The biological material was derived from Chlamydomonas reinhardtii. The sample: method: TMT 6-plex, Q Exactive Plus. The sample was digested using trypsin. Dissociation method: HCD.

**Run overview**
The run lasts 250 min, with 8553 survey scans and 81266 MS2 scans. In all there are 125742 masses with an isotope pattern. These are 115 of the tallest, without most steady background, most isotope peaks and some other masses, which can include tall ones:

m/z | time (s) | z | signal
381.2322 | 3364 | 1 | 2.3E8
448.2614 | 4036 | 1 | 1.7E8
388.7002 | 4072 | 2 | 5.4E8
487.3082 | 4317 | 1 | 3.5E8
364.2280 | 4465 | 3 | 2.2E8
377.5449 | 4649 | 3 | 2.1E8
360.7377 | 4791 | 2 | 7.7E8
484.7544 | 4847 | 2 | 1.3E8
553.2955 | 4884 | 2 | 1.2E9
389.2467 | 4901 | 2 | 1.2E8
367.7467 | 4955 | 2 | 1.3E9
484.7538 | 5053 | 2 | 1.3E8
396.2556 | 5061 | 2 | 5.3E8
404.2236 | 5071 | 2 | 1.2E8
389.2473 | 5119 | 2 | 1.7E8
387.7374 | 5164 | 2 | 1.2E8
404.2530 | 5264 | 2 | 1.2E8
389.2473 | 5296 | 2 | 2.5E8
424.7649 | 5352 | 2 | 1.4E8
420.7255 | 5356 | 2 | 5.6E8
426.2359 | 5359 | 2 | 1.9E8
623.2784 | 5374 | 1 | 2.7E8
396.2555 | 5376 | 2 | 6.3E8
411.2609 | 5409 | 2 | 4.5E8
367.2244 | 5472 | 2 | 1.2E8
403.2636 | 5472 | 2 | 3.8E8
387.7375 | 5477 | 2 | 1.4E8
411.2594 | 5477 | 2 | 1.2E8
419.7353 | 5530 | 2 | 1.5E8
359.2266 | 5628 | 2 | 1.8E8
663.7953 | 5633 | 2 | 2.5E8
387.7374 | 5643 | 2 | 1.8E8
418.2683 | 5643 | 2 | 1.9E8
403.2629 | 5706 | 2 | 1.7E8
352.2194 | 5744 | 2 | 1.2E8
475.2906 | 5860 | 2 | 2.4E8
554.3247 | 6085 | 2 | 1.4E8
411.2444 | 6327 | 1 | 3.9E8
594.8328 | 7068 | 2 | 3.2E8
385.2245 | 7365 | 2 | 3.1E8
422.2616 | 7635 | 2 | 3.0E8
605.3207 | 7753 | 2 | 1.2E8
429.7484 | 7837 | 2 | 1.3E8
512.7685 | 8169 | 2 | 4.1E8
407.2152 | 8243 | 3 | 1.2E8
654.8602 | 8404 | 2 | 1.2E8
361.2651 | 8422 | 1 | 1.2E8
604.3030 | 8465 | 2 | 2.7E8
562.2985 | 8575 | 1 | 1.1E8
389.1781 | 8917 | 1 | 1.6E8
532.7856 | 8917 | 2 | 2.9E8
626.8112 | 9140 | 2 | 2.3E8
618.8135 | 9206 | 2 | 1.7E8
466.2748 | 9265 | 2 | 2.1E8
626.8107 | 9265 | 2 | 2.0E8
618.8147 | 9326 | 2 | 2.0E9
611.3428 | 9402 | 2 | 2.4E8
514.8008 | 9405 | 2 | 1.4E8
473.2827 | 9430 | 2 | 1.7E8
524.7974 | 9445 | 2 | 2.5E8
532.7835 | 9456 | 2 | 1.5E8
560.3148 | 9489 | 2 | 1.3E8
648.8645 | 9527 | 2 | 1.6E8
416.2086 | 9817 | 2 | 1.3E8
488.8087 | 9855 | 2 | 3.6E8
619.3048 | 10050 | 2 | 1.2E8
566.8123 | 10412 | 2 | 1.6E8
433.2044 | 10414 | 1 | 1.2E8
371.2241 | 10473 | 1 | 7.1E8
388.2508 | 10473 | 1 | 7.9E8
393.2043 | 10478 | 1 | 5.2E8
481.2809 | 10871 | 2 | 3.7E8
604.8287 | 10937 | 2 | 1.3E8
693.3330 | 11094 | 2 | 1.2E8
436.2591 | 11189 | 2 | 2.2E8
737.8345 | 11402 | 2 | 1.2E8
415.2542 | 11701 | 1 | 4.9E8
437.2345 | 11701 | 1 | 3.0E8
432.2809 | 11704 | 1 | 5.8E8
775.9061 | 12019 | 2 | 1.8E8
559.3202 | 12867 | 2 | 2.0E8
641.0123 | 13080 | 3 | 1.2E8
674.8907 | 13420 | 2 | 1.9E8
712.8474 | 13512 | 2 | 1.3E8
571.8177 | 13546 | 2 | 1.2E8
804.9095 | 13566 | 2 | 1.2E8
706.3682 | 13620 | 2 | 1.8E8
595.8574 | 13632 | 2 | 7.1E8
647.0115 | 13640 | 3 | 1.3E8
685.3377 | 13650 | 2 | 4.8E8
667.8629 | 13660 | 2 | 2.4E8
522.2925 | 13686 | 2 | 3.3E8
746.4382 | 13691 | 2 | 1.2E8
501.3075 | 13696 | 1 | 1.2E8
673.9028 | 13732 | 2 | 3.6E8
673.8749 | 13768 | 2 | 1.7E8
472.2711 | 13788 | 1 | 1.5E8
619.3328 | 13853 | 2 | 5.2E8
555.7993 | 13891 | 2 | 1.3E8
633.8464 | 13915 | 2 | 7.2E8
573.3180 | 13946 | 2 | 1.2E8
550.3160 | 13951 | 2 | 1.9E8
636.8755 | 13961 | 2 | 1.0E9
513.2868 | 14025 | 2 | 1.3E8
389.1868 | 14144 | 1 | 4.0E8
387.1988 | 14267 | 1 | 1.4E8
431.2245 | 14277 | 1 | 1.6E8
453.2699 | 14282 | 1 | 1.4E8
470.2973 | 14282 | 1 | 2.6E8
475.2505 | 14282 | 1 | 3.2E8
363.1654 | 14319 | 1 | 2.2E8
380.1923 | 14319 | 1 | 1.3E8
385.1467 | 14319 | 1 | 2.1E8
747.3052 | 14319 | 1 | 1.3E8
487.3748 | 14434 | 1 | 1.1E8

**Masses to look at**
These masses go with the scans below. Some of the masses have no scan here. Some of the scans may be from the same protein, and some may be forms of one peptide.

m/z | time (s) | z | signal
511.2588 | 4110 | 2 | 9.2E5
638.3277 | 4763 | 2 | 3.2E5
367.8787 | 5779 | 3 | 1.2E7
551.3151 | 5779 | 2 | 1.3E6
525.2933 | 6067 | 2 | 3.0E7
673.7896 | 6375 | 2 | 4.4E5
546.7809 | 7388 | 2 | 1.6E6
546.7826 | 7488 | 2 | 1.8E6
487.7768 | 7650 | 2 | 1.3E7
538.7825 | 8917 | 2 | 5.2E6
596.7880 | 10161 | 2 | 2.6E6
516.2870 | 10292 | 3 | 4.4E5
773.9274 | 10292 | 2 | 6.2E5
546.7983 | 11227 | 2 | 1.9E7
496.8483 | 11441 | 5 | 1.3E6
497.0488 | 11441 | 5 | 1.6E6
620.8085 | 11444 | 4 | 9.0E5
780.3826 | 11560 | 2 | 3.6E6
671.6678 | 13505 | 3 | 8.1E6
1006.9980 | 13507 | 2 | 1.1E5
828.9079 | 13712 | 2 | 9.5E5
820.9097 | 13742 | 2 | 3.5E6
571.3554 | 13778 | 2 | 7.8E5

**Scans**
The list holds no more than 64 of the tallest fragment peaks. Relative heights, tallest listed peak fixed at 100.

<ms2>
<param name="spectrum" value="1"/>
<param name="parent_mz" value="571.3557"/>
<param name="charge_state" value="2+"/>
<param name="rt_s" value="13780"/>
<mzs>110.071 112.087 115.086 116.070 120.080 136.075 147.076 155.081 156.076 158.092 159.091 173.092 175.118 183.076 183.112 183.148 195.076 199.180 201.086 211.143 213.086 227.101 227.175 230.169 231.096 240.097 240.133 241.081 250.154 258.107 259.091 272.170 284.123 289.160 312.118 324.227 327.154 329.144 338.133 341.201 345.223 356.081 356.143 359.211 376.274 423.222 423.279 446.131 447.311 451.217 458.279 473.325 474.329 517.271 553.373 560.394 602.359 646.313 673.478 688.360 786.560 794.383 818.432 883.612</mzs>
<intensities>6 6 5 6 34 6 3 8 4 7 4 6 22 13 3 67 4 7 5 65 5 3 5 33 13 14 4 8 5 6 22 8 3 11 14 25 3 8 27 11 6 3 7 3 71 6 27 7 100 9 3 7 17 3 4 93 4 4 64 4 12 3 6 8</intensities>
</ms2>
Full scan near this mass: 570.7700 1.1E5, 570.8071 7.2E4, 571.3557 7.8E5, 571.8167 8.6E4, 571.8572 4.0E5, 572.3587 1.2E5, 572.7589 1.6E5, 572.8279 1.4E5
Peak labels: y1 = 376.274, y2 = 447.311, y3 = 560.394, y4 = 673.478, y5 = 786.560, y6 = 883.612, b2 = 259.091, b3 = 356.143, b2-18 = 241.081, b3-18 = 338.133, b4-18 = 451.217, a2 = 231.096, int PL-28 = 183.148, int LL-28 = 199.180, int PL = 211.143, int EP = 227.101, int LL = 227.175, int PLL = 324.227, intact tag = 230.169
Shortlist:
1) EEPLLLAK(tmt) | 0.99
From: Uncharacterized protein (CHLRE_17g740261v5, A0A2K3CRP4)

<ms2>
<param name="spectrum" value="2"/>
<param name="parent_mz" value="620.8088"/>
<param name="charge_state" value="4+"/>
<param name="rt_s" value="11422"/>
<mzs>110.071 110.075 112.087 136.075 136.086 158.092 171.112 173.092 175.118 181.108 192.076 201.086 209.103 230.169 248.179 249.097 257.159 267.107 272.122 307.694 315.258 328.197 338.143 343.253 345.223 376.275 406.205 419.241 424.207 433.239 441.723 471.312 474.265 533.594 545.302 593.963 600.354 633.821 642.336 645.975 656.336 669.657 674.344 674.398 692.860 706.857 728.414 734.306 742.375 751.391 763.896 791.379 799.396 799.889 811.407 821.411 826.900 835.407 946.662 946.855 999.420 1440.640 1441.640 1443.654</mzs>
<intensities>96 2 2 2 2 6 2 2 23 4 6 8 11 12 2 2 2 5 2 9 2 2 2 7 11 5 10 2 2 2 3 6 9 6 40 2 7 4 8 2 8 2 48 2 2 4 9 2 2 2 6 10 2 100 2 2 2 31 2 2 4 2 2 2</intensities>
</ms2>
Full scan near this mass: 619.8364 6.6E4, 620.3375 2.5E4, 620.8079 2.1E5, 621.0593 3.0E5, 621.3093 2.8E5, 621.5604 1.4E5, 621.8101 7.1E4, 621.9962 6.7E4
Peak labels: y1 = 175.118, y3 = 345.223, y4 = 474.265, y5 = 545.302, y6 = 674.344, y7 = 811.407, y7(2+) = 406.205, y8(2+) = 441.723, b1 = 343.253, b2 = 471.312, b3 = 600.354, b4 = 728.414, b5(2+) = 433.239, b8(2+) = 642.336, b9(2+) = 706.857, b10(2+) = 742.375, b11(2+) = 799.889, b11(3+) = 533.594, b12(2+) = 835.407, b14(3+) = 645.975, b15(3+) = 669.657, y1-17 = 158.092, y2-17 = 257.159, y3-17 = 328.197, y6-18 = 656.336, b8-17(2+) = 633.821, b11-17(2+) = 791.379, b12-17(2+) = 826.900, a1 = 315.258, int AV = 171.112, int EA-28 = 173.092, int AH-28 = 181.108, int EA = 201.086, int AH = 209.103, int HE-18 = 249.097, int HE = 267.107, int AEA = 272.122, int AHE = 338.143, imm H = 110.071, imm R-17 = 112.087, intact tag = 230.169
Shortlist:
1) (tmt)-LQEQHFRDEADAHEAEAVR | 0.99
From: Uncharacterized protein (CHLRE_17g740261v5, A0A2K3CRP4)

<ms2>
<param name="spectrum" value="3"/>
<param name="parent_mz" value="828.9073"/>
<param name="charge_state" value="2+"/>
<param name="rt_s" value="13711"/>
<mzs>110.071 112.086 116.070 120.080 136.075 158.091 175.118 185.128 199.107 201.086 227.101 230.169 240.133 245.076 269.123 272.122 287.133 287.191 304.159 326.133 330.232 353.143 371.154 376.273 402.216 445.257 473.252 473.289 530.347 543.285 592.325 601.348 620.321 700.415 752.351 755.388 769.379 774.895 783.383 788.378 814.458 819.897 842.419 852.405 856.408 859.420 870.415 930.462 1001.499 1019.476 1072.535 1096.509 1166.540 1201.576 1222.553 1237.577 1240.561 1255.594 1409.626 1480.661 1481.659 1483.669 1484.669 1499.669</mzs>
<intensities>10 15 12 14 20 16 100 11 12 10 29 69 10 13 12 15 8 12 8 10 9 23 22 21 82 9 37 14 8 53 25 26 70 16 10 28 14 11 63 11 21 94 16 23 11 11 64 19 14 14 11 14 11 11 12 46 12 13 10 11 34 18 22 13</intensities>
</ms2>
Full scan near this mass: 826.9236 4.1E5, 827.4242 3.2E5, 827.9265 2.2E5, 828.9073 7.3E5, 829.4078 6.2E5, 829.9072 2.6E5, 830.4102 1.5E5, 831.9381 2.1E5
Peak labels: y1 = 175.118, y2 = 304.159, y10 = 1255.594, b1 = 287.191, b2 = 402.216, b3 = 473.252, b4 = 620.321, b5 = 783.383, b6 = 870.415, b9 = 1240.561, y1-17 = 158.091, y2-17 = 287.133, y6-18 = 769.379, y7-18 = 856.408, y8-18 = 1019.476, y9-18 = 1166.540, y10-18 = 1237.577, b6-18 = 852.405, b9-18 = 1222.553, a3 = 445.257, a4 = 592.325, a5 = 755.388, a6 = 842.419, precursor-18(2+) = 819.897, int SP(ox) = 201.086, int P(ox)EQ-18 = 353.143, int P(ox)EQ = 371.154, imm R-17 = 112.086, imm F = 120.080, imm Y = 136.075, intact tag = 230.169
Shortlist:
1) (tmt)-GDAFYSP(ox)EQLER | 0.45
From: Uncharacterized protein (CHLRE_17g740261v5, A0A2K3CRP4), if the peptide is right

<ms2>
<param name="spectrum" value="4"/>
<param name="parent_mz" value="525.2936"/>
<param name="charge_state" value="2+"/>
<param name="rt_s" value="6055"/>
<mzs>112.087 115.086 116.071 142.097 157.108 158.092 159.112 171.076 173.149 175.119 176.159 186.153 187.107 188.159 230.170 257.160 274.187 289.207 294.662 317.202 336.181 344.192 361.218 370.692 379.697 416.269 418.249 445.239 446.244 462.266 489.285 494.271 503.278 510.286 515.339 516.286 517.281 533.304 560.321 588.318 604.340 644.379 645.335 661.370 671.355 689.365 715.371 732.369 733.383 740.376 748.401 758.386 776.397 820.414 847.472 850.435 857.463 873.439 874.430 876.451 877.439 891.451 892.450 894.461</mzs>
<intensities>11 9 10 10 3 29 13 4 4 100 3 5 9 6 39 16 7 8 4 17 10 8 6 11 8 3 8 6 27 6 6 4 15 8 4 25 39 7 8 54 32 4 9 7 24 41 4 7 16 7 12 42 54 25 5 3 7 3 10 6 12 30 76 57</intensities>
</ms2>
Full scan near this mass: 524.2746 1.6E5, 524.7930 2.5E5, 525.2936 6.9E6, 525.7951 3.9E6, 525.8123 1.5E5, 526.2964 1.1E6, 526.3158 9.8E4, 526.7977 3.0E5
Peak labels: y1 = 175.119, y2 = 274.187, y3 = 361.218, y4 = 462.266, y5 = 533.304, y6 = 604.340, y7 = 733.383, b1 = 317.202, b2 = 446.244, b3 = 517.281, b4 = 588.318, b5 = 689.365, b6 = 776.397, y1-18 = 157.108, y1-17 = 158.092, y2-17 = 257.160, y3-17 = 344.192, y4-17 = 445.239, y7-18 = 715.371, b5-18 = 671.355, b6-18 = 758.386, b7-18 = 857.463, a1 = 289.207, a2 = 418.249, a3 = 489.285, a4 = 560.321, a5 = 661.370, a6 = 748.401, precursor-18(2+) = 516.286, int SV-28 = 159.112, int SV = 187.107, imm R-17 = 112.087, intact tag = 230.170
Shortlist:
1) (tmt)-SEAATSVR | 0.99
From: Uncharacterized protein (CHLRE_17g740261v5, A0A2K3CRP4)

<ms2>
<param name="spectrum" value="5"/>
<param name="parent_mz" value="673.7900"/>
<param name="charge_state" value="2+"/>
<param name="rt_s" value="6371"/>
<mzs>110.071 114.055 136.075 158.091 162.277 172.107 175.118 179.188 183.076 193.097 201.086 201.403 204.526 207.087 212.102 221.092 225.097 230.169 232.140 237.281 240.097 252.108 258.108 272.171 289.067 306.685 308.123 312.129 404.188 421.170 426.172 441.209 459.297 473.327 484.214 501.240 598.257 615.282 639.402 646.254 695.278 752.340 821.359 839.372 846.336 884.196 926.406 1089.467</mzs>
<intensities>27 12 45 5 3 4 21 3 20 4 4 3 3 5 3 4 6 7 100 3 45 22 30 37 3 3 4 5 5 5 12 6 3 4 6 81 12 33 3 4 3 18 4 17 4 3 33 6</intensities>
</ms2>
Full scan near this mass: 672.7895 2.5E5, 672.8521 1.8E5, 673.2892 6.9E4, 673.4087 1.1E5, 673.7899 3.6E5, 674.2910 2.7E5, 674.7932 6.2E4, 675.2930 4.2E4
Peak labels: y1 = 175.118, y2 = 232.140, y4 = 404.188, y5 = 501.240, y6 = 615.282, y7 = 752.340, y8 = 839.372, y9 = 926.406, y10 = 1089.467, b1 = 114.055, b2 = 201.086, b3 = 258.108, b4 = 421.170, b8 = 846.336, y1-17 = 158.091, y5-17 = 484.214, y6-17 = 598.257, y8-18 = 821.359, b2-18 = 183.076, b3-18 = 240.097, int GY-28 = 193.097, int SH-18 = 207.087, int NP = 212.102, int GY = 221.092, int SH = 225.097, int HN = 252.108, int SGY = 308.123, int SSH = 312.129, int SSHN = 426.172, imm H = 110.071, imm Y = 136.075
Shortlist:
1) (ac)-ASGYSSHNPGDGR | 0.99
From: Uncharacterized protein (CHLRE_17g740261v5, A0A2K3CRP4)

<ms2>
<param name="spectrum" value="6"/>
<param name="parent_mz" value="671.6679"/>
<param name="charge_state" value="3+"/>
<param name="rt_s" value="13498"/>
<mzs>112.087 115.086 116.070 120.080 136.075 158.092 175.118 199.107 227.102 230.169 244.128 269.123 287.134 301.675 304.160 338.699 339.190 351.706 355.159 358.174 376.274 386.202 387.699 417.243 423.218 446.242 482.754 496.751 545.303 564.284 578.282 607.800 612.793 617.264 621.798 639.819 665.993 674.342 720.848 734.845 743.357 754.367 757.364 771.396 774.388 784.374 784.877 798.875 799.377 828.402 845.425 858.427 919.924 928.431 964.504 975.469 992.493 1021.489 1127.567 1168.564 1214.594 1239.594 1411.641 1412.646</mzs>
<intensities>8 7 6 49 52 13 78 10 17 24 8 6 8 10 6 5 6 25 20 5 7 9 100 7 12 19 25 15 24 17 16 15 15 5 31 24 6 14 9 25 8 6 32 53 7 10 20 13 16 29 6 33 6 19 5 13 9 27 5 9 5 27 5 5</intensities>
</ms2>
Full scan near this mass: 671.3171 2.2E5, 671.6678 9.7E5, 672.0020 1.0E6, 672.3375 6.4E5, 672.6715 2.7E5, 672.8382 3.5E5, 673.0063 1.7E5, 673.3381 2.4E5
Peak labels: y1 = 175.118, y2 = 304.160, y3 = 417.243, y4 = 545.303, y5 = 674.342, y6 = 771.396, y6(2+) = 386.202, y7 = 858.427, y8 = 1021.489, y9 = 1168.564, y10 = 1239.594, y12 = 1411.641, y13(2+) = 784.374, b2 = 446.242, b3(2+) = 301.675, b5 = 774.388, b5(2+) = 387.699, b6 = 845.425, b6(2+) = 423.218, b7 = 992.493, b7(2+) = 496.751, b8(2+) = 578.282, b9(2+) = 621.798, b11(2+) = 734.845, b12(2+) = 798.875, y1-17 = 158.092, y2-17 = 287.134, y6-17 = 754.367, b5-17 = 757.364, b6-17 = 828.402, b7-17 = 975.469, b9-18(2+) = 612.793, a7 = 964.504, precursor-17(3+) = 665.993, int PE-28 = 199.107, int PE = 227.102, int PEQ = 355.159, imm R-17 = 112.087, imm F = 120.080, imm Y = 136.075, intact tag = 230.169, b12(2+) isotope = 799.377, y12 isotope = 1412.646
Shortlist:
1) (tmt)-TDRGDAFYSPEQLER | 0.99
From: Uncharacterized protein (CHLRE_17g740261v5, A0A2K3CRP4)

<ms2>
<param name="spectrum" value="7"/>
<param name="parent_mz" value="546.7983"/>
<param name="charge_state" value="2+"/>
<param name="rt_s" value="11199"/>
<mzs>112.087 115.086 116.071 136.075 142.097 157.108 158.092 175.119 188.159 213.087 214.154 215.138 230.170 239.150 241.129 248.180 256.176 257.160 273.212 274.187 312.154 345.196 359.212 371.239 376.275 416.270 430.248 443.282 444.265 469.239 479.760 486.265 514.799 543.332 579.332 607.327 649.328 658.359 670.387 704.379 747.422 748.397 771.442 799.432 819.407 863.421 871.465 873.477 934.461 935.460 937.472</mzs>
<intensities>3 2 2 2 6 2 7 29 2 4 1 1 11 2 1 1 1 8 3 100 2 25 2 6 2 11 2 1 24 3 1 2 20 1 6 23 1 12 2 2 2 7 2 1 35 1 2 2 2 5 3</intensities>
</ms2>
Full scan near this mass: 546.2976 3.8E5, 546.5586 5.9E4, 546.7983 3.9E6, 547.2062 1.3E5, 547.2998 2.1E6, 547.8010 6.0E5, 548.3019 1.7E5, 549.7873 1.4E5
Peak labels: y1 = 175.119, y2 = 274.187, y4 = 486.265, y5 = 649.328, y6 = 748.397, b1 = 345.196, b2 = 444.265, b3 = 607.327, b4 = 704.379, b5 = 819.407, y1-18 = 157.108, y1-17 = 158.092, y2-18 = 256.176, y2-17 = 257.160, y4-17 = 469.239, a2 = 416.270, a3 = 579.332, int PD = 213.087, int PDV = 312.154, imm R-17 = 112.087, imm Y = 136.075, intact tag = 230.170
Shortlist:
1) (tmt)-DVYPDVR | 0.99
From: Phosphatase PP2A regulatory subunit A/Splicing factor 3B subunit 1-like HEAT repeat domain-containing protein (CHLRE_11g477300v5, A0A2K3D8G0)

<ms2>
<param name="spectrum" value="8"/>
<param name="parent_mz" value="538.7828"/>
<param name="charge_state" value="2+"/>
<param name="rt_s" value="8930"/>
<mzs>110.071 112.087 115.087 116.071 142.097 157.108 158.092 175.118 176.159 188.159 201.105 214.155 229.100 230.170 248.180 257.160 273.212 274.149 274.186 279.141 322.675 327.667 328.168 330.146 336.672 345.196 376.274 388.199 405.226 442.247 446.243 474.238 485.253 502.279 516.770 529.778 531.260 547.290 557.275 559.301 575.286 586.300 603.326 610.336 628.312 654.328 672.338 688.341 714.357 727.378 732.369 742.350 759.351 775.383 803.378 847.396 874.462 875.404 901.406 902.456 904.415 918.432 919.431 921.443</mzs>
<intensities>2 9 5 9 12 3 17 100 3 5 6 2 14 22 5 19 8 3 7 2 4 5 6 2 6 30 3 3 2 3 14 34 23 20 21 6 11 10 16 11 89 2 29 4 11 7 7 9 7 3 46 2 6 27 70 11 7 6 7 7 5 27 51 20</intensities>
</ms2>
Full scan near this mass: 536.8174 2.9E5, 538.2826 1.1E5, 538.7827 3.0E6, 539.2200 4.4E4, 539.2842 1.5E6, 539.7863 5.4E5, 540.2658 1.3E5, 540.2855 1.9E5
Peak labels: y1 = 175.118, y2 = 274.186, y3 = 405.226, y4 = 502.279, y5 = 603.326, y6 = 732.369, b1 = 345.196, b2 = 474.238, b3 = 575.286, b4 = 672.338, b5 = 803.378, y1-18 = 157.108, y1-17 = 158.092, y2-17 = 257.160, y3-17 = 388.199, y4-17 = 485.253, y5-17 = 586.300, y6-18 = 714.357, b3-18 = 557.275, b4-18 = 654.328, a2 = 446.243, a3 = 547.290, a5 = 775.383, precursor-18(2+) = 529.778, int PM-28 = 201.105, int PM = 229.100, int PMV = 328.168, int TPM = 330.146, imm R-17 = 112.087, intact tag = 230.170
Shortlist:
1) (tmt)-DETPMVR | 0.99
From: Phosphatase PP2A regulatory subunit A/Splicing factor 3B subunit 1-like HEAT repeat domain-containing protein (CHLRE_11g477300v5, A0A2K3D8G0)

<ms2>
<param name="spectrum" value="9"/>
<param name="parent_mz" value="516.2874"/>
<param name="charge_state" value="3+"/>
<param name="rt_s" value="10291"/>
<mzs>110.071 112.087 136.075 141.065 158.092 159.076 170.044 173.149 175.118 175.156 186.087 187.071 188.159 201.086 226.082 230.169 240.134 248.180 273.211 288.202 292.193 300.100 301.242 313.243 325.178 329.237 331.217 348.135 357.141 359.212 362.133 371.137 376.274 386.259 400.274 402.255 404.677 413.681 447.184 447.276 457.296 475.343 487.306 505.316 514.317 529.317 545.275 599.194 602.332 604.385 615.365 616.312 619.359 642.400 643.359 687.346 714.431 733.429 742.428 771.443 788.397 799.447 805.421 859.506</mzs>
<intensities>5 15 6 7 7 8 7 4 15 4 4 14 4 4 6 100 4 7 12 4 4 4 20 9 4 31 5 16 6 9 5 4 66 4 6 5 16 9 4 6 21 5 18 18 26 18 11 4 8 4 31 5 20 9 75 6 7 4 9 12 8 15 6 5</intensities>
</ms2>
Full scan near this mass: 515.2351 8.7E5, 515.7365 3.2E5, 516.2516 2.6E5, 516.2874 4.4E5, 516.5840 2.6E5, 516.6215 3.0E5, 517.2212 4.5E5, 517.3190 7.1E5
Peak labels: y1 = 376.274, y2 = 505.316, y3 = 619.359, y5 = 805.421, b1 = 329.237, b2 = 457.296, b3 = 514.317, b4 = 643.359, b5 = 742.428, b6 = 799.447, y2-18 = 487.306, y3-17 = 602.332, y5-17 = 788.397, a1 = 301.242, a4 = 615.365, a5 = 714.431, int QG-28 = 158.092, int GE-28 = 159.076, int QG = 186.087, int GE = 187.071, intact tag = 230.169
Shortlist:
1) (tmt)-VQGEVGENEK(tmt) | 0.99
From: Uncharacterized protein (CHLRE_07g322600v5, A0A2K3DJ48)

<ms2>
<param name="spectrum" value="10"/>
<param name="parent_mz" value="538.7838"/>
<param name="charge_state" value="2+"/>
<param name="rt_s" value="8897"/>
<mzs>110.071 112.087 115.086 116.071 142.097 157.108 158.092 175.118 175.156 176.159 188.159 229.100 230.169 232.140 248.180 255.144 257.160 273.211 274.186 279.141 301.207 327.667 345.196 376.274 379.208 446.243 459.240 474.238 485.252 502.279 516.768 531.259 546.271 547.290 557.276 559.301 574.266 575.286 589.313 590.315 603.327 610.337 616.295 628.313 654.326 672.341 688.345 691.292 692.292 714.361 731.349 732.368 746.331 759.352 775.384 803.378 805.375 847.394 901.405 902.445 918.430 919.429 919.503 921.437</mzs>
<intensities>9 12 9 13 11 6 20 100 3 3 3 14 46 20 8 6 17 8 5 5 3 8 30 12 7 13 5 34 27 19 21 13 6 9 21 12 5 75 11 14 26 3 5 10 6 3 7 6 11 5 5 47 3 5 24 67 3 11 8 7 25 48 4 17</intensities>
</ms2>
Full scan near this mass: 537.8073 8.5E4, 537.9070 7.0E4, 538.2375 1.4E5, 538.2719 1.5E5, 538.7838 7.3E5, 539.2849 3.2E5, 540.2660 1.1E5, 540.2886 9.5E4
Same precursor as scan 8. The peaks in common include scan 8's b3, b4, b5, y1, y2, y4, y5 and y6.
Peak labels: y1 = 175.118, y2 = 274.186, y4 = 502.279, y5 = 603.327, y6 = 732.368, b1 = 345.196, b2 = 474.238, b3 = 575.286, b4 = 672.341, b5 = 803.378, b6 = 902.445, y1-18 = 157.108, y1-17 = 158.092, y2-17 = 257.160, y4-17 = 485.252, y6-18 = 714.361, b3-18 = 557.276, b4-18 = 654.326, a2 = 446.243, a3 = 547.290, a5 = 775.384, int PM = 229.100, imm R-17 = 112.087, intact tag = 230.169
Shortlist:
1) (tmt)-DETPMVR | 0.99
From: Phosphatase PP2A regulatory subunit A/Splicing factor 3B subunit 1-like HEAT repeat domain-containing protein (CHLRE_11g477300v5, A0A2K3D8G0)

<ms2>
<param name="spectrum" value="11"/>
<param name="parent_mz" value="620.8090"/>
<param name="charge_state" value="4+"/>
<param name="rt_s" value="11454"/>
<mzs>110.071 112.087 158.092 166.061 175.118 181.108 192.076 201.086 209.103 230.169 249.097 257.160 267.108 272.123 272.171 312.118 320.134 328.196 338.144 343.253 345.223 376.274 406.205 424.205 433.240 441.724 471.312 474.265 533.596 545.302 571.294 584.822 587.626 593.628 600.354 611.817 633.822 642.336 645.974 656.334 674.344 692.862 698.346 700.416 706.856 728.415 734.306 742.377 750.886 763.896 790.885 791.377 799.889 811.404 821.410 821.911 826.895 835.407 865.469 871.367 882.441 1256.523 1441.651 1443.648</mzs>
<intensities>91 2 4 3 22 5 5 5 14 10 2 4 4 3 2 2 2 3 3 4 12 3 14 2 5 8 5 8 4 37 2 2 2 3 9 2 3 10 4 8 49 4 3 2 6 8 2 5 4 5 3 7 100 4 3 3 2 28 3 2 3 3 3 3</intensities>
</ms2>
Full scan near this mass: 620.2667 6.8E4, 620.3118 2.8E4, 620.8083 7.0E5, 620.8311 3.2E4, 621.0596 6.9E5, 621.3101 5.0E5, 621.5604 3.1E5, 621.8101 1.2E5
The same precursor as scan 2. Shared peaks include that scan's y1, y3, y4, y5, y6, y7, y7(2+) and y8(2+).
Peak labels: y1 = 175.118, y3 = 345.223, y4 = 474.265, y5 = 545.302, y6 = 674.344, y7 = 811.404, y7(2+) = 406.205, y8 = 882.441, y8(2+) = 441.724, b1 = 343.253, b2 = 471.312, b3 = 600.354, b4 = 728.415, b5 = 865.469, b5(2+) = 433.240, b7(2+) = 584.822, b8(2+) = 642.336, b9(2+) = 706.856, b10(2+) = 742.377, b11(2+) = 799.889, b11(3+) = 533.596, b12(2+) = 835.407, b14(3+) = 645.974, y1-17 = 158.092, y2-17 = 257.160, y3-17 = 328.196, y6-18 = 656.334, b8-17(2+) = 633.822, b9-17(2+) = 698.346, b11-18(2+) = 790.885, b11-17(2+) = 791.377, b12-17(2+) = 826.895, a4 = 700.416, int AH-28 = 181.108, int EA = 201.086, int AH = 209.103, int HE-18 = 249.097, int HE = 267.108, int AEA = 272.123, int AHE-18 = 320.134, int AHE = 338.144, imm H = 110.071, imm R-17 = 112.087, intact tag = 230.169
Shortlist:
1) (tmt)-LQEQHFRDEADAHEAEAVR | 0.99
From: Uncharacterized protein (CHLRE_17g740261v5, A0A2K3CRP4)

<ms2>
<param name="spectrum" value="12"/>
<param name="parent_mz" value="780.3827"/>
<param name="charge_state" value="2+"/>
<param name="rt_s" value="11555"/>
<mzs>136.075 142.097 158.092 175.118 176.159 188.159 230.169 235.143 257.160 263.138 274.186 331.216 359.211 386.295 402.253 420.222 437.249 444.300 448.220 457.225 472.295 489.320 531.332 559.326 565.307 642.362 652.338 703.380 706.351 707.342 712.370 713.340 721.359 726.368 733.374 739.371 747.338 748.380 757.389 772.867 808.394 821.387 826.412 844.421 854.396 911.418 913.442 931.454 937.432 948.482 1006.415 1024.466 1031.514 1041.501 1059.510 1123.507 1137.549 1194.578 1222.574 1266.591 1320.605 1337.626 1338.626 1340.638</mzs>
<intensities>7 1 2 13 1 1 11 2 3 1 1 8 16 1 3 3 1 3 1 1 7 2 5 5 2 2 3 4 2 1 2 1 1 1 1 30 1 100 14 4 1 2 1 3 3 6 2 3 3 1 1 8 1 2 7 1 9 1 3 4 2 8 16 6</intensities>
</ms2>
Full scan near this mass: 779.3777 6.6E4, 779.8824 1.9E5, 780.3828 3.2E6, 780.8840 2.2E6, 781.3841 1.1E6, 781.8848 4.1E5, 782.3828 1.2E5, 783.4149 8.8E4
Peak labels: y1 = 175.118, y2 = 274.186, y3 = 437.249, y4 = 565.307, y5 = 652.338, y6 = 739.371, y7 = 854.396, b1 = 359.211, b2 = 472.295, b3 = 559.326, b5 = 821.387, b8 = 1123.507, y1-17 = 158.092, y2-17 = 257.160, y3-17 = 420.222, y6-18 = 721.359, y8-64 = 937.432, y9-64 = 1024.466, y10-64 = 1137.549, b4-64 = 642.362, b5-64 = 757.389, b6-64 = 844.421, b7-64 = 931.454, b8-64 = 1059.510, b9-64 = 1222.574, a1 = 331.216, a2 = 444.300, a3 = 531.332, precursor-64(2+) = 748.380, imm Y = 136.075, intact tag = 230.169
Shortlist:
1) (tmt)-ELSM(ox)DSSQYVR | 0.99
From: Phosphatase PP2A regulatory subunit A/Splicing factor 3B subunit 1-like HEAT repeat domain-containing protein (CHLRE_11g477300v5, A0A2K3D8G0)

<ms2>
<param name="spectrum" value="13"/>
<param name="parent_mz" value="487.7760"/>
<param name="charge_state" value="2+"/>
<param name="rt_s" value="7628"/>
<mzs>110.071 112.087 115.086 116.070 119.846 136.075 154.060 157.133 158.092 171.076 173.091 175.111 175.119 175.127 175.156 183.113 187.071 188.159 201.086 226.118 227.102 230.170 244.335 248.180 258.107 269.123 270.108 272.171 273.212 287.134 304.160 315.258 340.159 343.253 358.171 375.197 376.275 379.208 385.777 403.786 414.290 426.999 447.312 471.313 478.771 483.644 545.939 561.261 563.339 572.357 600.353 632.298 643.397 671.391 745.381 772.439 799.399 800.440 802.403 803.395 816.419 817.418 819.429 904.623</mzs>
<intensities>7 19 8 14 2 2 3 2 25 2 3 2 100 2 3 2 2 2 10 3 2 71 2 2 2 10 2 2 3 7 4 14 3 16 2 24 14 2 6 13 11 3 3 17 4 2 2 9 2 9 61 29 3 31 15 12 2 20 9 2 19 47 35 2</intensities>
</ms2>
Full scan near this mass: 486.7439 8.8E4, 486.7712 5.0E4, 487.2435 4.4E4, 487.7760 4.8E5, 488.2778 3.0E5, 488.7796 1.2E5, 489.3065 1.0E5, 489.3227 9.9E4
Peak labels: y1 = 175.119, y2 = 304.160, y3 = 375.197, y5 = 561.261, y6 = 632.298, b1 = 343.253, b2 = 414.290, b3 = 471.313, b4 = 600.353, b5 = 671.391, b6 = 800.440, y1-17 = 158.092, y2-17 = 287.134, y3-17 = 358.171, a1 = 315.258, a4 = 572.357, a5 = 643.397, a6 = 772.439, precursor-18(2+) = 478.771, int EA-28 = 173.091, int GE = 187.071, int EA = 201.086, int AGE = 258.107, imm R-17 = 112.087, intact tag = 230.170
Shortlist:
1) (tmt)-LAGEAER | 0.98
From: Uncharacterized protein (CHLRE_17g740261v5, A0A2K3CRP4)

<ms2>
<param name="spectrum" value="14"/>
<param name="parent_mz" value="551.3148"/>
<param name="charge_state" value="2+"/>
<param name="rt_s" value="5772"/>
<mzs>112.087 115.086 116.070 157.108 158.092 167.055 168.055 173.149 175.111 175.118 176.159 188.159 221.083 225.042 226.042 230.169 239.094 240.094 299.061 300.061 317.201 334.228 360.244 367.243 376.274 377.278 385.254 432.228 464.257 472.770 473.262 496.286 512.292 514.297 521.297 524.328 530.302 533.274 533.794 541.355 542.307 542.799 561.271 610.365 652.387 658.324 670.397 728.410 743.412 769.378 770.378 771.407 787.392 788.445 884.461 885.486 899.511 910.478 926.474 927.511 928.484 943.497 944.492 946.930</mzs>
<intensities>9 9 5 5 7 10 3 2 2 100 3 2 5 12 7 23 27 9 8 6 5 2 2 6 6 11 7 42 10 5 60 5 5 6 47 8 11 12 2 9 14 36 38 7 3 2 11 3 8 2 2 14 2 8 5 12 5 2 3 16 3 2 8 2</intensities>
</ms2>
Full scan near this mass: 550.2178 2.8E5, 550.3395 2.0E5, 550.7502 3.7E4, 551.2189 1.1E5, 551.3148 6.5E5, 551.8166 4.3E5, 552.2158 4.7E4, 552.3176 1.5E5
Peak labels: y1 = 175.118, y4 = 541.355, y5 = 670.397, b1 = 317.201, b2 = 432.228, b3 = 561.271, b4 = 658.324, b5 = 771.407, b6 = 927.511, b6(2+) = 464.257, y1-18 = 157.108, y1-17 = 158.092, y4-17 = 524.328, y5-18 = 652.387, b6-17 = 910.478, a3 = 533.274, a5 = 743.412, a6 = 899.511, precursor-18(2+) = 542.307, precursor-17(2+) = 542.799, int PLR = 367.243, int EPLR = 496.286, imm R-17 = 112.087, intact tag = 230.169
Shortlist:
1) (tmt)-SDEPLRR | 0.95
From: Phosphatase PP2A regulatory subunit A/Splicing factor 3B subunit 1-like HEAT repeat domain-containing protein (CHLRE_11g477300v5, A0A2K3D8G0)

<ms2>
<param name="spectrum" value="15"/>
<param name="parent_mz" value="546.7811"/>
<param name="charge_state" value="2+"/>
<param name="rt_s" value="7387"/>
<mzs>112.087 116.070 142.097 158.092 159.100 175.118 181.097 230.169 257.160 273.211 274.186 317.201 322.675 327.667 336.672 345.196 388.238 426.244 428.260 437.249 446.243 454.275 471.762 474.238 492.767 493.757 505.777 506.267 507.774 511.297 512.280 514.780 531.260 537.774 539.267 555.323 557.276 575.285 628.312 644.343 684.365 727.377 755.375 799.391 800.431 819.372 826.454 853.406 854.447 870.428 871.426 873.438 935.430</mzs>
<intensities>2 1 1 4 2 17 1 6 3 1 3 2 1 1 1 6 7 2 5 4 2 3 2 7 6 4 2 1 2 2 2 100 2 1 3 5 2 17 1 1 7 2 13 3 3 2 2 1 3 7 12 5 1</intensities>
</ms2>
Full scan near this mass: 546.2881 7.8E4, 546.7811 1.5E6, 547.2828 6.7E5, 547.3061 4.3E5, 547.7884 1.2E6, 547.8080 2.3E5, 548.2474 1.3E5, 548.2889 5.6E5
Compared with scan 10, this peptide measures about 15.99 Da heavier. Shared peaks include that scan's b1, b2, b3, y1 and y2. Shifted by that mass: scan 10's b5 to 819.372.
Peak labels: y1 = 175.118, y2 = 274.186, b1 = 345.196, b2 = 474.238, b3 = 575.285, b5 = 819.372, y1-17 = 158.092, y2-17 = 257.160, y4-64 = 454.275, y5-64 = 555.323, y6-64 = 684.365, b3-18 = 557.276, b5-64 = 755.375, b6-64 = 854.447, a1 = 317.201, a2 = 446.243, precursor-64(2+) = 514.780, precursor-18(2+) = 537.774, imm R-17 = 112.087, intact tag = 230.169
Shortlist:
1) (tmt)-DETPM(ox)VR | 0.99
From: Phosphatase PP2A regulatory subunit A/Splicing factor 3B subunit 1-like HEAT repeat domain-containing protein (CHLRE_11g477300v5, A0A2K3D8G0)

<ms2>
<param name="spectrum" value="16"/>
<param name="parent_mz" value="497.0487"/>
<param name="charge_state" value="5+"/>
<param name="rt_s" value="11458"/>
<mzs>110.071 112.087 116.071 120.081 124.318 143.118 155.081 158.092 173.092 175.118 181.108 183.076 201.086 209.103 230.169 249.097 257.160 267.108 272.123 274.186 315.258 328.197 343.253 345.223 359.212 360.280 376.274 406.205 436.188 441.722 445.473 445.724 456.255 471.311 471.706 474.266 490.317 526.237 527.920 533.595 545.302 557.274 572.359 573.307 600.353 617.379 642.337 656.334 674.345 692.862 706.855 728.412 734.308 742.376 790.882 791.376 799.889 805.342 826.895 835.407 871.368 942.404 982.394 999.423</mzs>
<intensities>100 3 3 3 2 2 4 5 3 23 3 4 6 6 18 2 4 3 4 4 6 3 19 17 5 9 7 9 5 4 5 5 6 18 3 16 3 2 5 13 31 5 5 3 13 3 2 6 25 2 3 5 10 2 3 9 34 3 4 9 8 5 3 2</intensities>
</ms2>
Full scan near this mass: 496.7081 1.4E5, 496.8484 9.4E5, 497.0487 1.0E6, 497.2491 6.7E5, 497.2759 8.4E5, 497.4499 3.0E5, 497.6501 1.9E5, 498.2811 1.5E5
Peak labels: y1 = 175.118, y2 = 274.186, y3 = 345.223, y4 = 474.266, y5 = 545.302, y6 = 674.345, y7(2+) = 406.205, y8(2+) = 441.722, b1 = 343.253, b2 = 471.311, b3 = 600.353, b4 = 728.412, b8(2+) = 642.337, b9(2+) = 706.855, b10(2+) = 742.376, b11(2+) = 799.889, b11(3+) = 533.595, b12(2+) = 835.407, b12(3+) = 557.274, y1-17 = 158.092, y2-17 = 257.160, y3-17 = 328.197, y4-18 = 456.255, y6-18 = 656.334, y10-17(2+) = 526.237, b11-18(2+) = 790.882, b11-17(2+) = 791.376, b12-17(2+) = 826.895, a1 = 315.258, a3 = 572.359, int EA-28 = 173.092, int AH-28 = 181.108, int EA-18 = 183.076, int EA = 201.086, int AH = 209.103, int HE-18 = 249.097, int HE = 267.108, int AEA = 272.123, imm H = 110.071, imm R-17 = 112.087, imm F = 120.081, intact tag = 230.169
Shortlist:
1) (tmt)-LQEQHFRDEADAHEAEAVR at M+1 | 0.99
From: Uncharacterized protein (CHLRE_17g740261v5, A0A2K3CRP4)

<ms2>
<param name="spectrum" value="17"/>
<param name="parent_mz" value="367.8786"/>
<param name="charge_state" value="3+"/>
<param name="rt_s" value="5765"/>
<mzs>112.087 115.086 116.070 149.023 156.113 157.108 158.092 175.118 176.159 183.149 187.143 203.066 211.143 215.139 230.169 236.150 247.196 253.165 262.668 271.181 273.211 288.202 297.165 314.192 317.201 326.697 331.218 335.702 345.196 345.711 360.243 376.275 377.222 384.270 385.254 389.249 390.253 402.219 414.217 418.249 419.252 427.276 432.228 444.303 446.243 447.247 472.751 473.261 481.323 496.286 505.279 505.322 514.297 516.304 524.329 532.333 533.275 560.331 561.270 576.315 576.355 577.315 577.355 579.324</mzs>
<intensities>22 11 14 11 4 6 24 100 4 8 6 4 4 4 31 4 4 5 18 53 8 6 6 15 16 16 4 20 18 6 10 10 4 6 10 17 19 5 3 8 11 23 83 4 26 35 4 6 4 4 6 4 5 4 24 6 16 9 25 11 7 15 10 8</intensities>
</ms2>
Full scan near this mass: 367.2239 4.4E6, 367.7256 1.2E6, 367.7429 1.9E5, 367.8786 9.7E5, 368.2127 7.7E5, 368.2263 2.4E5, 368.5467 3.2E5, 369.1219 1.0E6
The same neutral mass as scan 14, in a different charge state and at about the same time. The peaks in common include scan 14's b1, b2, b3 and y1.
Peak labels: y1 = 175.118, y2 = 331.218, y3 = 444.303, y4(2+) = 271.181, y5(2+) = 335.702, b1 = 317.201, b2 = 432.228, b3 = 561.270, y1-18 = 157.108, y1-17 = 158.092, y2-17 = 314.192, y3-17 = 427.276, y4-17 = 524.329, y4-17(2+) = 262.668, y5-18(2+) = 326.697, b2-18 = 414.217, a3 = 533.275, int PL-28 = 183.149, int PL = 211.143, int EPLR = 496.286, imm R-17 = 112.087, intact tag = 230.169
Shortlist:
1) (tmt)-SDEPLRR | 0.99
From: Phosphatase PP2A regulatory subunit A/Splicing factor 3B subunit 1-like HEAT repeat domain-containing protein (CHLRE_11g477300v5, A0A2K3D8G0)

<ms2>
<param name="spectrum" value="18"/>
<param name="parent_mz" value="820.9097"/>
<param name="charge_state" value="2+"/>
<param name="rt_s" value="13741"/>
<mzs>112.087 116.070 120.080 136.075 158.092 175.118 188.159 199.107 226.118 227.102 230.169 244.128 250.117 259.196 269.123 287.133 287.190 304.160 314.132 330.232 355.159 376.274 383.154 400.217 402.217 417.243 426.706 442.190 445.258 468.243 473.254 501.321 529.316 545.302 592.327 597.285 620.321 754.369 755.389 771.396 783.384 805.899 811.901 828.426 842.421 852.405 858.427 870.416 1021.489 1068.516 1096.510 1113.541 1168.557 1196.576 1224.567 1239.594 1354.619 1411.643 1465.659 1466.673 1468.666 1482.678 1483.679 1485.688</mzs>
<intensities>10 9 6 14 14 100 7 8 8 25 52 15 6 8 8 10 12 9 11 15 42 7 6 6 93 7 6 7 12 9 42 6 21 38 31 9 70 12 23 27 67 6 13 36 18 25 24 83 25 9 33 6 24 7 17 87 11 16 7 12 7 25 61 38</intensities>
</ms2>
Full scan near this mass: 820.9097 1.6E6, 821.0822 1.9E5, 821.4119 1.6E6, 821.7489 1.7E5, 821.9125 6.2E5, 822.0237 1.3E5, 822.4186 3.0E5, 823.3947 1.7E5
Compared with scan 6, the neutral mass is about 372.18 Da lighter. Shared peaks include that scan's y2, y3, y4, y6, y7, y8, y9 and y10. Shifted by that mass: scan 6's b5 to 402.217 (b2 here), b6 to 473.254 (b3 here), b7 to 620.321 (b4 here).
Peak labels: y1 = 175.118, y2 = 304.160, y3 = 417.243, y4 = 545.302, y6 = 771.396, y7 = 858.427, y8 = 1021.489, y9 = 1168.557, y10 = 1239.594, y11 = 1354.619, b1 = 287.190, b2 = 402.217, b3 = 473.254, b4 = 620.321, b5 = 783.384, b6 = 870.416, b8 = 1096.510, b9 = 1224.567, y1-17 = 158.092, y2-17 = 287.133, y3-17 = 400.217, y6-17 = 754.369, b6-18 = 852.405, a1 = 259.196, a3 = 445.258, a4 = 592.327, a5 = 755.389, a6 = 842.421, a8 = 1068.516, a9 = 1196.576, precursor-18(2+) = 811.901, int PE-28 = 199.107, int PE = 227.102, int SPE = 314.132, int PEQ = 355.159, int SPEQ = 442.190, int PEQL = 468.243, int PEQLE = 597.285, imm R-17 = 112.087, imm F = 120.080, imm Y = 136.075, intact tag = 230.169
Shortlist:
1) (tmt)-GDAFYSPEQLER | 0.99
From: Uncharacterized protein (CHLRE_17g740261v5, A0A2K3CRP4)

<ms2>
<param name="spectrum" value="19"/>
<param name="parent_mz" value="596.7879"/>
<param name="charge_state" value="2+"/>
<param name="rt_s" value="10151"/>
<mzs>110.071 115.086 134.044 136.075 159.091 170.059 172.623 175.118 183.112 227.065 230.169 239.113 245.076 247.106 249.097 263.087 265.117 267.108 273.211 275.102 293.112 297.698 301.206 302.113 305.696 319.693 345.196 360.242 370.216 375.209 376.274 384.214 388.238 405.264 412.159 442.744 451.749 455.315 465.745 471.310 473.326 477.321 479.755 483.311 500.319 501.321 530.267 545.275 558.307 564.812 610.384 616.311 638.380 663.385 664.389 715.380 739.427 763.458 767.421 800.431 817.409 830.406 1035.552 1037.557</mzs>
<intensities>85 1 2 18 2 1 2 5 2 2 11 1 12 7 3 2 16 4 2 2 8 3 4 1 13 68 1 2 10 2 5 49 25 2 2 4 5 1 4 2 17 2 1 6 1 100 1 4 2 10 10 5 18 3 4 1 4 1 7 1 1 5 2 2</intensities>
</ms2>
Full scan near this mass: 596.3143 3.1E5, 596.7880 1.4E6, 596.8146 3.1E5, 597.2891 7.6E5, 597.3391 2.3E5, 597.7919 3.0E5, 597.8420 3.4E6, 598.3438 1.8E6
Peak labels: y1 = 134.044, y2 = 263.087, b1 = 301.206, b2 = 388.238, b3 = 501.321, b4 = 638.380, b4(2+) = 319.693, b5 = 767.421, b5(2+) = 384.214, b6(2+) = 465.745, b7(2+) = 530.267, y2-18 = 245.076, b3-18 = 483.311, b5-18(2+) = 375.209, a1 = 273.211, a2 = 360.242, a3 = 473.326, a4 = 610.384, a5 = 739.427, int HE-28 = 239.113, int HE-18 = 249.097, int EY-28 = 265.117, int HE = 267.108, int EY-18 = 275.102, int EY = 293.112, imm H = 110.071, imm Y = 136.075, intact tag = 230.169
Shortlist:
1) (tmt)-ASLHEYED | 0.99
From: Uncharacterized protein (CHLRE_17g740261v5, A0A2K3CRP4)

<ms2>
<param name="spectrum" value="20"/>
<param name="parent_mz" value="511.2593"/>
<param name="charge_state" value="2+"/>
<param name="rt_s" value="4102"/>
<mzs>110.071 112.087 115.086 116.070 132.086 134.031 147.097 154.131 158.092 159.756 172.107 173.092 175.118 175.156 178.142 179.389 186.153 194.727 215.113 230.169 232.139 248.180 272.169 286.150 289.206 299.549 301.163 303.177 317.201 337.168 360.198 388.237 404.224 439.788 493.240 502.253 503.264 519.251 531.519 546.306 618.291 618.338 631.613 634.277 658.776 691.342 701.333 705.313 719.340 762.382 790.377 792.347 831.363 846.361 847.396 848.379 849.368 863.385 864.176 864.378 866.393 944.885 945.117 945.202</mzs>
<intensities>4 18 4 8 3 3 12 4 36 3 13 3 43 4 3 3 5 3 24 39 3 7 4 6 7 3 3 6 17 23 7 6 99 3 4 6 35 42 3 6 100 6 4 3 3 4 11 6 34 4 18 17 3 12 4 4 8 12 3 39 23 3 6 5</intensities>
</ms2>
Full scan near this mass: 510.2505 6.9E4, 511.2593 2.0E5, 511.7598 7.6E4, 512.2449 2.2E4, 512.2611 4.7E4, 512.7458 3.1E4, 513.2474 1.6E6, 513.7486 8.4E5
Peak labels: y1 = 175.118, y2 = 232.139, y3 = 303.177, y4 = 404.224, y5 = 519.251, y6 = 634.277, y7 = 705.313, b1 = 317.201, b2 = 388.237, b3 = 503.264, b4 = 618.291, b5 = 719.340, b6 = 790.377, b7 = 847.396, y1-17 = 158.092, y2-17 = 215.113, y3-17 = 286.150, b5-18 = 701.333, a1 = 289.206, a5 = 691.342, a6 = 762.382, precursor-18(2+) = 502.253, int TA = 173.092, imm R-17 = 112.087, intact tag = 230.169
Shortlist:
1) (tmt)-SADDTAGR | 0.99
From: Uncharacterized protein (CHLRE_17g740261v5, A0A2K3CRP4)

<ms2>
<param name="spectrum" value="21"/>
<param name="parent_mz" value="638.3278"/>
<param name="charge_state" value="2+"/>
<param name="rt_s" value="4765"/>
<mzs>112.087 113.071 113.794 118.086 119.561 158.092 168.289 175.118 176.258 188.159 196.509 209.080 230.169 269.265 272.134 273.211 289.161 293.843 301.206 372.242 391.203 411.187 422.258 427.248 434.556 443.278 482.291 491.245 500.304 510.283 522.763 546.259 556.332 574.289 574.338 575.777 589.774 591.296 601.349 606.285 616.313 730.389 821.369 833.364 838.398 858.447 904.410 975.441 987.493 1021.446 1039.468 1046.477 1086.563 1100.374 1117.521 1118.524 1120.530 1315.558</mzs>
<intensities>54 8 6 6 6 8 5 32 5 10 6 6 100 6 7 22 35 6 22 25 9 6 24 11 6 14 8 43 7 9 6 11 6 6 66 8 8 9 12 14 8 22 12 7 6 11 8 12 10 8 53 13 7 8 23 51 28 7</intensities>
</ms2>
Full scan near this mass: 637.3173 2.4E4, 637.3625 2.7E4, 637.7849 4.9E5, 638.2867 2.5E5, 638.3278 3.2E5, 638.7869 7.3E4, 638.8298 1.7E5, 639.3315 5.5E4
Peak labels: y1 = 175.118, y2 = 289.161, y4 = 546.259, y7 = 833.364, y8 = 904.410, y9 = 975.441, b1 = 301.206, b2 = 372.242, b3 = 443.278, b4 = 500.304, b5 = 601.349, b6 = 730.389, b7 = 858.447, b8 = 987.493, y1-17 = 158.092, y2-17 = 272.134, b4-18 = 482.291, a1 = 273.211, imm R-17 = 112.087, intact tag = 230.169
Shortlist:
1) (tmt)-AAAGTEQENR | 0.99
From: Uncharacterized protein (CHLRE_07g322600v5, A0A2K3DJ48)

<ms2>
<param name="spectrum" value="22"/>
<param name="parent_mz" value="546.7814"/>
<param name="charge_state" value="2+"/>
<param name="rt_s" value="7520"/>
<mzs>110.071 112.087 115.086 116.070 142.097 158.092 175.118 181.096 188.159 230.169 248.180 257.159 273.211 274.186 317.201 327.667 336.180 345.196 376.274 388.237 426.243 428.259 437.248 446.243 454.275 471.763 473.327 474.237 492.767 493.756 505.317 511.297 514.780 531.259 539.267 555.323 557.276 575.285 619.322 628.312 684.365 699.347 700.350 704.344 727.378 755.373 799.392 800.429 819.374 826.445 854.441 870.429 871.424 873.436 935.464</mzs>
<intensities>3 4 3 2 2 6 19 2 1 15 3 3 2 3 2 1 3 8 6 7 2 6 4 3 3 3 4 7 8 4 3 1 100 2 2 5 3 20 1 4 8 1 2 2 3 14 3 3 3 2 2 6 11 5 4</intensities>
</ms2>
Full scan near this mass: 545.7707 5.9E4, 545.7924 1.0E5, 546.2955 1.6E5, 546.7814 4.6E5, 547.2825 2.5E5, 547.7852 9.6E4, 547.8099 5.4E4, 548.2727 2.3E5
The same precursor as scan 15, but 2 min later. Recurring here: that scan's b1, b2, b3, b5, y1 and y2.
Peak labels: y1 = 175.118, y2 = 274.186, y5 = 619.322, b1 = 345.196, b2 = 474.237, b3 = 575.285, b5 = 819.374, y1-17 = 158.092, y2-17 = 257.159, y4-64 = 454.275, y5-64 = 555.323, y6-64 = 684.365, b3-18 = 557.276, b5-64 = 755.373, b6-64 = 854.441, a1 = 317.201, a2 = 446.243, precursor-64(2+) = 514.780, imm R-17 = 112.087, intact tag = 230.169
Shortlist:
1) (tmt)-DETPM(ox)VR | 0.98
From: Phosphatase PP2A regulatory subunit A/Splicing factor 3B subunit 1-like HEAT repeat domain-containing protein (CHLRE_11g477300v5, A0A2K3D8G0)

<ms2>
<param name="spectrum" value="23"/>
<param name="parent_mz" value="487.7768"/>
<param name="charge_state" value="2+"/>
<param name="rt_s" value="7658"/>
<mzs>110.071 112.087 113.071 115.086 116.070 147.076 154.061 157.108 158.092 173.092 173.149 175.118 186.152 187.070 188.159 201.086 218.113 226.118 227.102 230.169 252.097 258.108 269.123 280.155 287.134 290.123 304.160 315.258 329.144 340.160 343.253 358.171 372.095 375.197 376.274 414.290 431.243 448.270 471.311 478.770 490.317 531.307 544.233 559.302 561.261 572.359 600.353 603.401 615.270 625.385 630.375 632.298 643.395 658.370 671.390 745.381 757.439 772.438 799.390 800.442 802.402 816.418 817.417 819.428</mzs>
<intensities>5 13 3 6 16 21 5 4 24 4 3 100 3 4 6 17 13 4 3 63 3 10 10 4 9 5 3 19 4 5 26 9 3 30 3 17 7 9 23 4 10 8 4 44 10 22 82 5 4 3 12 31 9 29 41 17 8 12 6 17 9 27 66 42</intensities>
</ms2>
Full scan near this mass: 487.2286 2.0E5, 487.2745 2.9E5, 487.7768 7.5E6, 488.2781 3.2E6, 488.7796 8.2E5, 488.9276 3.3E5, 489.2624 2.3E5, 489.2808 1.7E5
Same precursor as scan 13. The peaks in common include that scan's b3, b4, b5, y1, y2, y3, y5 and y6.
Peak labels: y1 = 175.118, y2 = 304.160, y3 = 375.197, y5 = 561.261, y6 = 632.298, b1 = 343.253, b2 = 414.290, b3 = 471.311, b4 = 600.353, b5 = 671.390, y1-18 = 157.108, y1-17 = 158.092, y2-17 = 287.134, y3-17 = 358.171, y5-17 = 544.233, y6-17 = 615.270, a1 = 315.258, a4 = 572.359, a5 = 643.395, precursor-18(2+) = 478.770, int EA-28 = 173.092, int GE = 187.070, int EA = 201.086, int AGE = 258.108, int AGEA = 329.144, imm R-17 = 112.087, intact tag = 230.169
Shortlist:
1) (tmt)-LAGEAER | 0.99
From: Uncharacterized protein (CHLRE_17g740261v5, A0A2K3CRP4)

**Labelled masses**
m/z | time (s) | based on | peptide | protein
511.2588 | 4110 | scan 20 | (tmt)-SADDTAGR | Uncharacterized protein (A0A2K3CRP4)
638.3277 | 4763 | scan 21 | (tmt)-AAAGTEQENR | Uncharacterized protein (A0A2K3DJ48)
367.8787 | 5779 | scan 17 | (tmt)-SDEPLRR | Phosphatase PP2A regulatory subunit A/Splicing factor 3B subunit 1-like HEAT repeat domain-containing protein (A0A2K3D8G0)
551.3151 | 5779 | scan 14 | (tmt)-SDEPLRR | Phosphatase PP2A regulatory subunit A/Splicing factor 3B subunit 1-like HEAT repeat domain-containing protein (A0A2K3D8G0)
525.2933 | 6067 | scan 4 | (tmt)-SEAATSVR | Uncharacterized protein (A0A2K3CRP4)
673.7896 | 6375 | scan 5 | (ac)-ASGYSSHNPGDGR | Uncharacterized protein (A0A2K3CRP4)
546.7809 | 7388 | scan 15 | (tmt)-DETPM(ox)VR | Phosphatase PP2A regulatory subunit A/Splicing factor 3B subunit 1-like HEAT repeat domain-containing protein (A0A2K3D8G0)
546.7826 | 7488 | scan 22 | (tmt)-DETPM(ox)VR | Phosphatase PP2A regulatory subunit A/Splicing factor 3B subunit 1-like HEAT repeat domain-containing protein (A0A2K3D8G0)
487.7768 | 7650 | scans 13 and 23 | (tmt)-LAGEAER | Uncharacterized protein (A0A2K3CRP4)
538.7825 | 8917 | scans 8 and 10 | (tmt)-DETPMVR | Phosphatase PP2A regulatory subunit A/Splicing factor 3B subunit 1-like HEAT repeat domain-containing protein (A0A2K3D8G0)
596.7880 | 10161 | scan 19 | (tmt)-ASLHEYED | Uncharacterized protein (A0A2K3CRP4)
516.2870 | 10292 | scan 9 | (tmt)-VQGEVGENEK(tmt) | Uncharacterized protein (A0A2K3DJ48)
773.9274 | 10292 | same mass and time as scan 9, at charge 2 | (tmt)-VQGEVGENEK(tmt) | Uncharacterized protein (A0A2K3DJ48)
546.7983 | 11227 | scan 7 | (tmt)-DVYPDVR | Phosphatase PP2A regulatory subunit A/Splicing factor 3B subunit 1-like HEAT repeat domain-containing protein (A0A2K3D8G0)
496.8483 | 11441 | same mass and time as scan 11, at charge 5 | (tmt)-LQEQHFRDEADAHEAEAVR | Uncharacterized protein (A0A2K3CRP4)
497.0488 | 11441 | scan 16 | (tmt)-LQEQHFRDEADAHEAEAVR at M+1 | Uncharacterized protein (A0A2K3CRP4)
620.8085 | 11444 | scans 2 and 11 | (tmt)-LQEQHFRDEADAHEAEAVR | Uncharacterized protein (A0A2K3CRP4)
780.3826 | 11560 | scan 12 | (tmt)-ELSM(ox)DSSQYVR | Phosphatase PP2A regulatory subunit A/Splicing factor 3B subunit 1-like HEAT repeat domain-containing protein (A0A2K3D8G0)
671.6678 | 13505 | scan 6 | (tmt)-TDRGDAFYSPEQLER | Uncharacterized protein (A0A2K3CRP4)
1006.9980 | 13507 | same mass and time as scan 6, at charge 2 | (tmt)-TDRGDAFYSPEQLER | Uncharacterized protein (A0A2K3CRP4)
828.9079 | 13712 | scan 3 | (tmt)-GDAFYSP(ox)EQLER (only a guess) | Uncharacterized protein (A0A2K3CRP4), if the peptide is right
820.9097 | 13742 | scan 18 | (tmt)-GDAFYSPEQLER | Uncharacterized protein (A0A2K3CRP4)
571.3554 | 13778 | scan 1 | EEPLLLAK(tmt) | Uncharacterized protein (A0A2K3CRP4)

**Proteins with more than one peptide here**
- Scans 1, 2, 4, 5, 6, 11, 13, 16, 18, 19, 20 and 23: 9 peptides of Uncharacterized protein (CHLRE_17g740261v5, A0A2K3CRP4). These scans cover residues 2-14, 91-98, 245-252, 401-408, 413-427, 430-455 and 803-810 of its 810 residues. Scan 3 may belong here too.
- Scans 7, 8, 10, 12, 14, 15, 17 and 22: 4 peptides of Phosphatase PP2A regulatory subunit A/Splicing factor 3B subunit 1-like HEAT repeat domain-containing protein (CHLRE_11g477300v5, A0A2K3D8G0). These scans cover residues 19-25, 173-179, 325-335 and 368-374 of its 585 residues.
- Scans 9 and 21: 2 peptides of Uncharacterized protein (CHLRE_07g322600v5, A0A2K3DJ48). These scans cover residues 262-271 and 489-498 of its 1685 residues.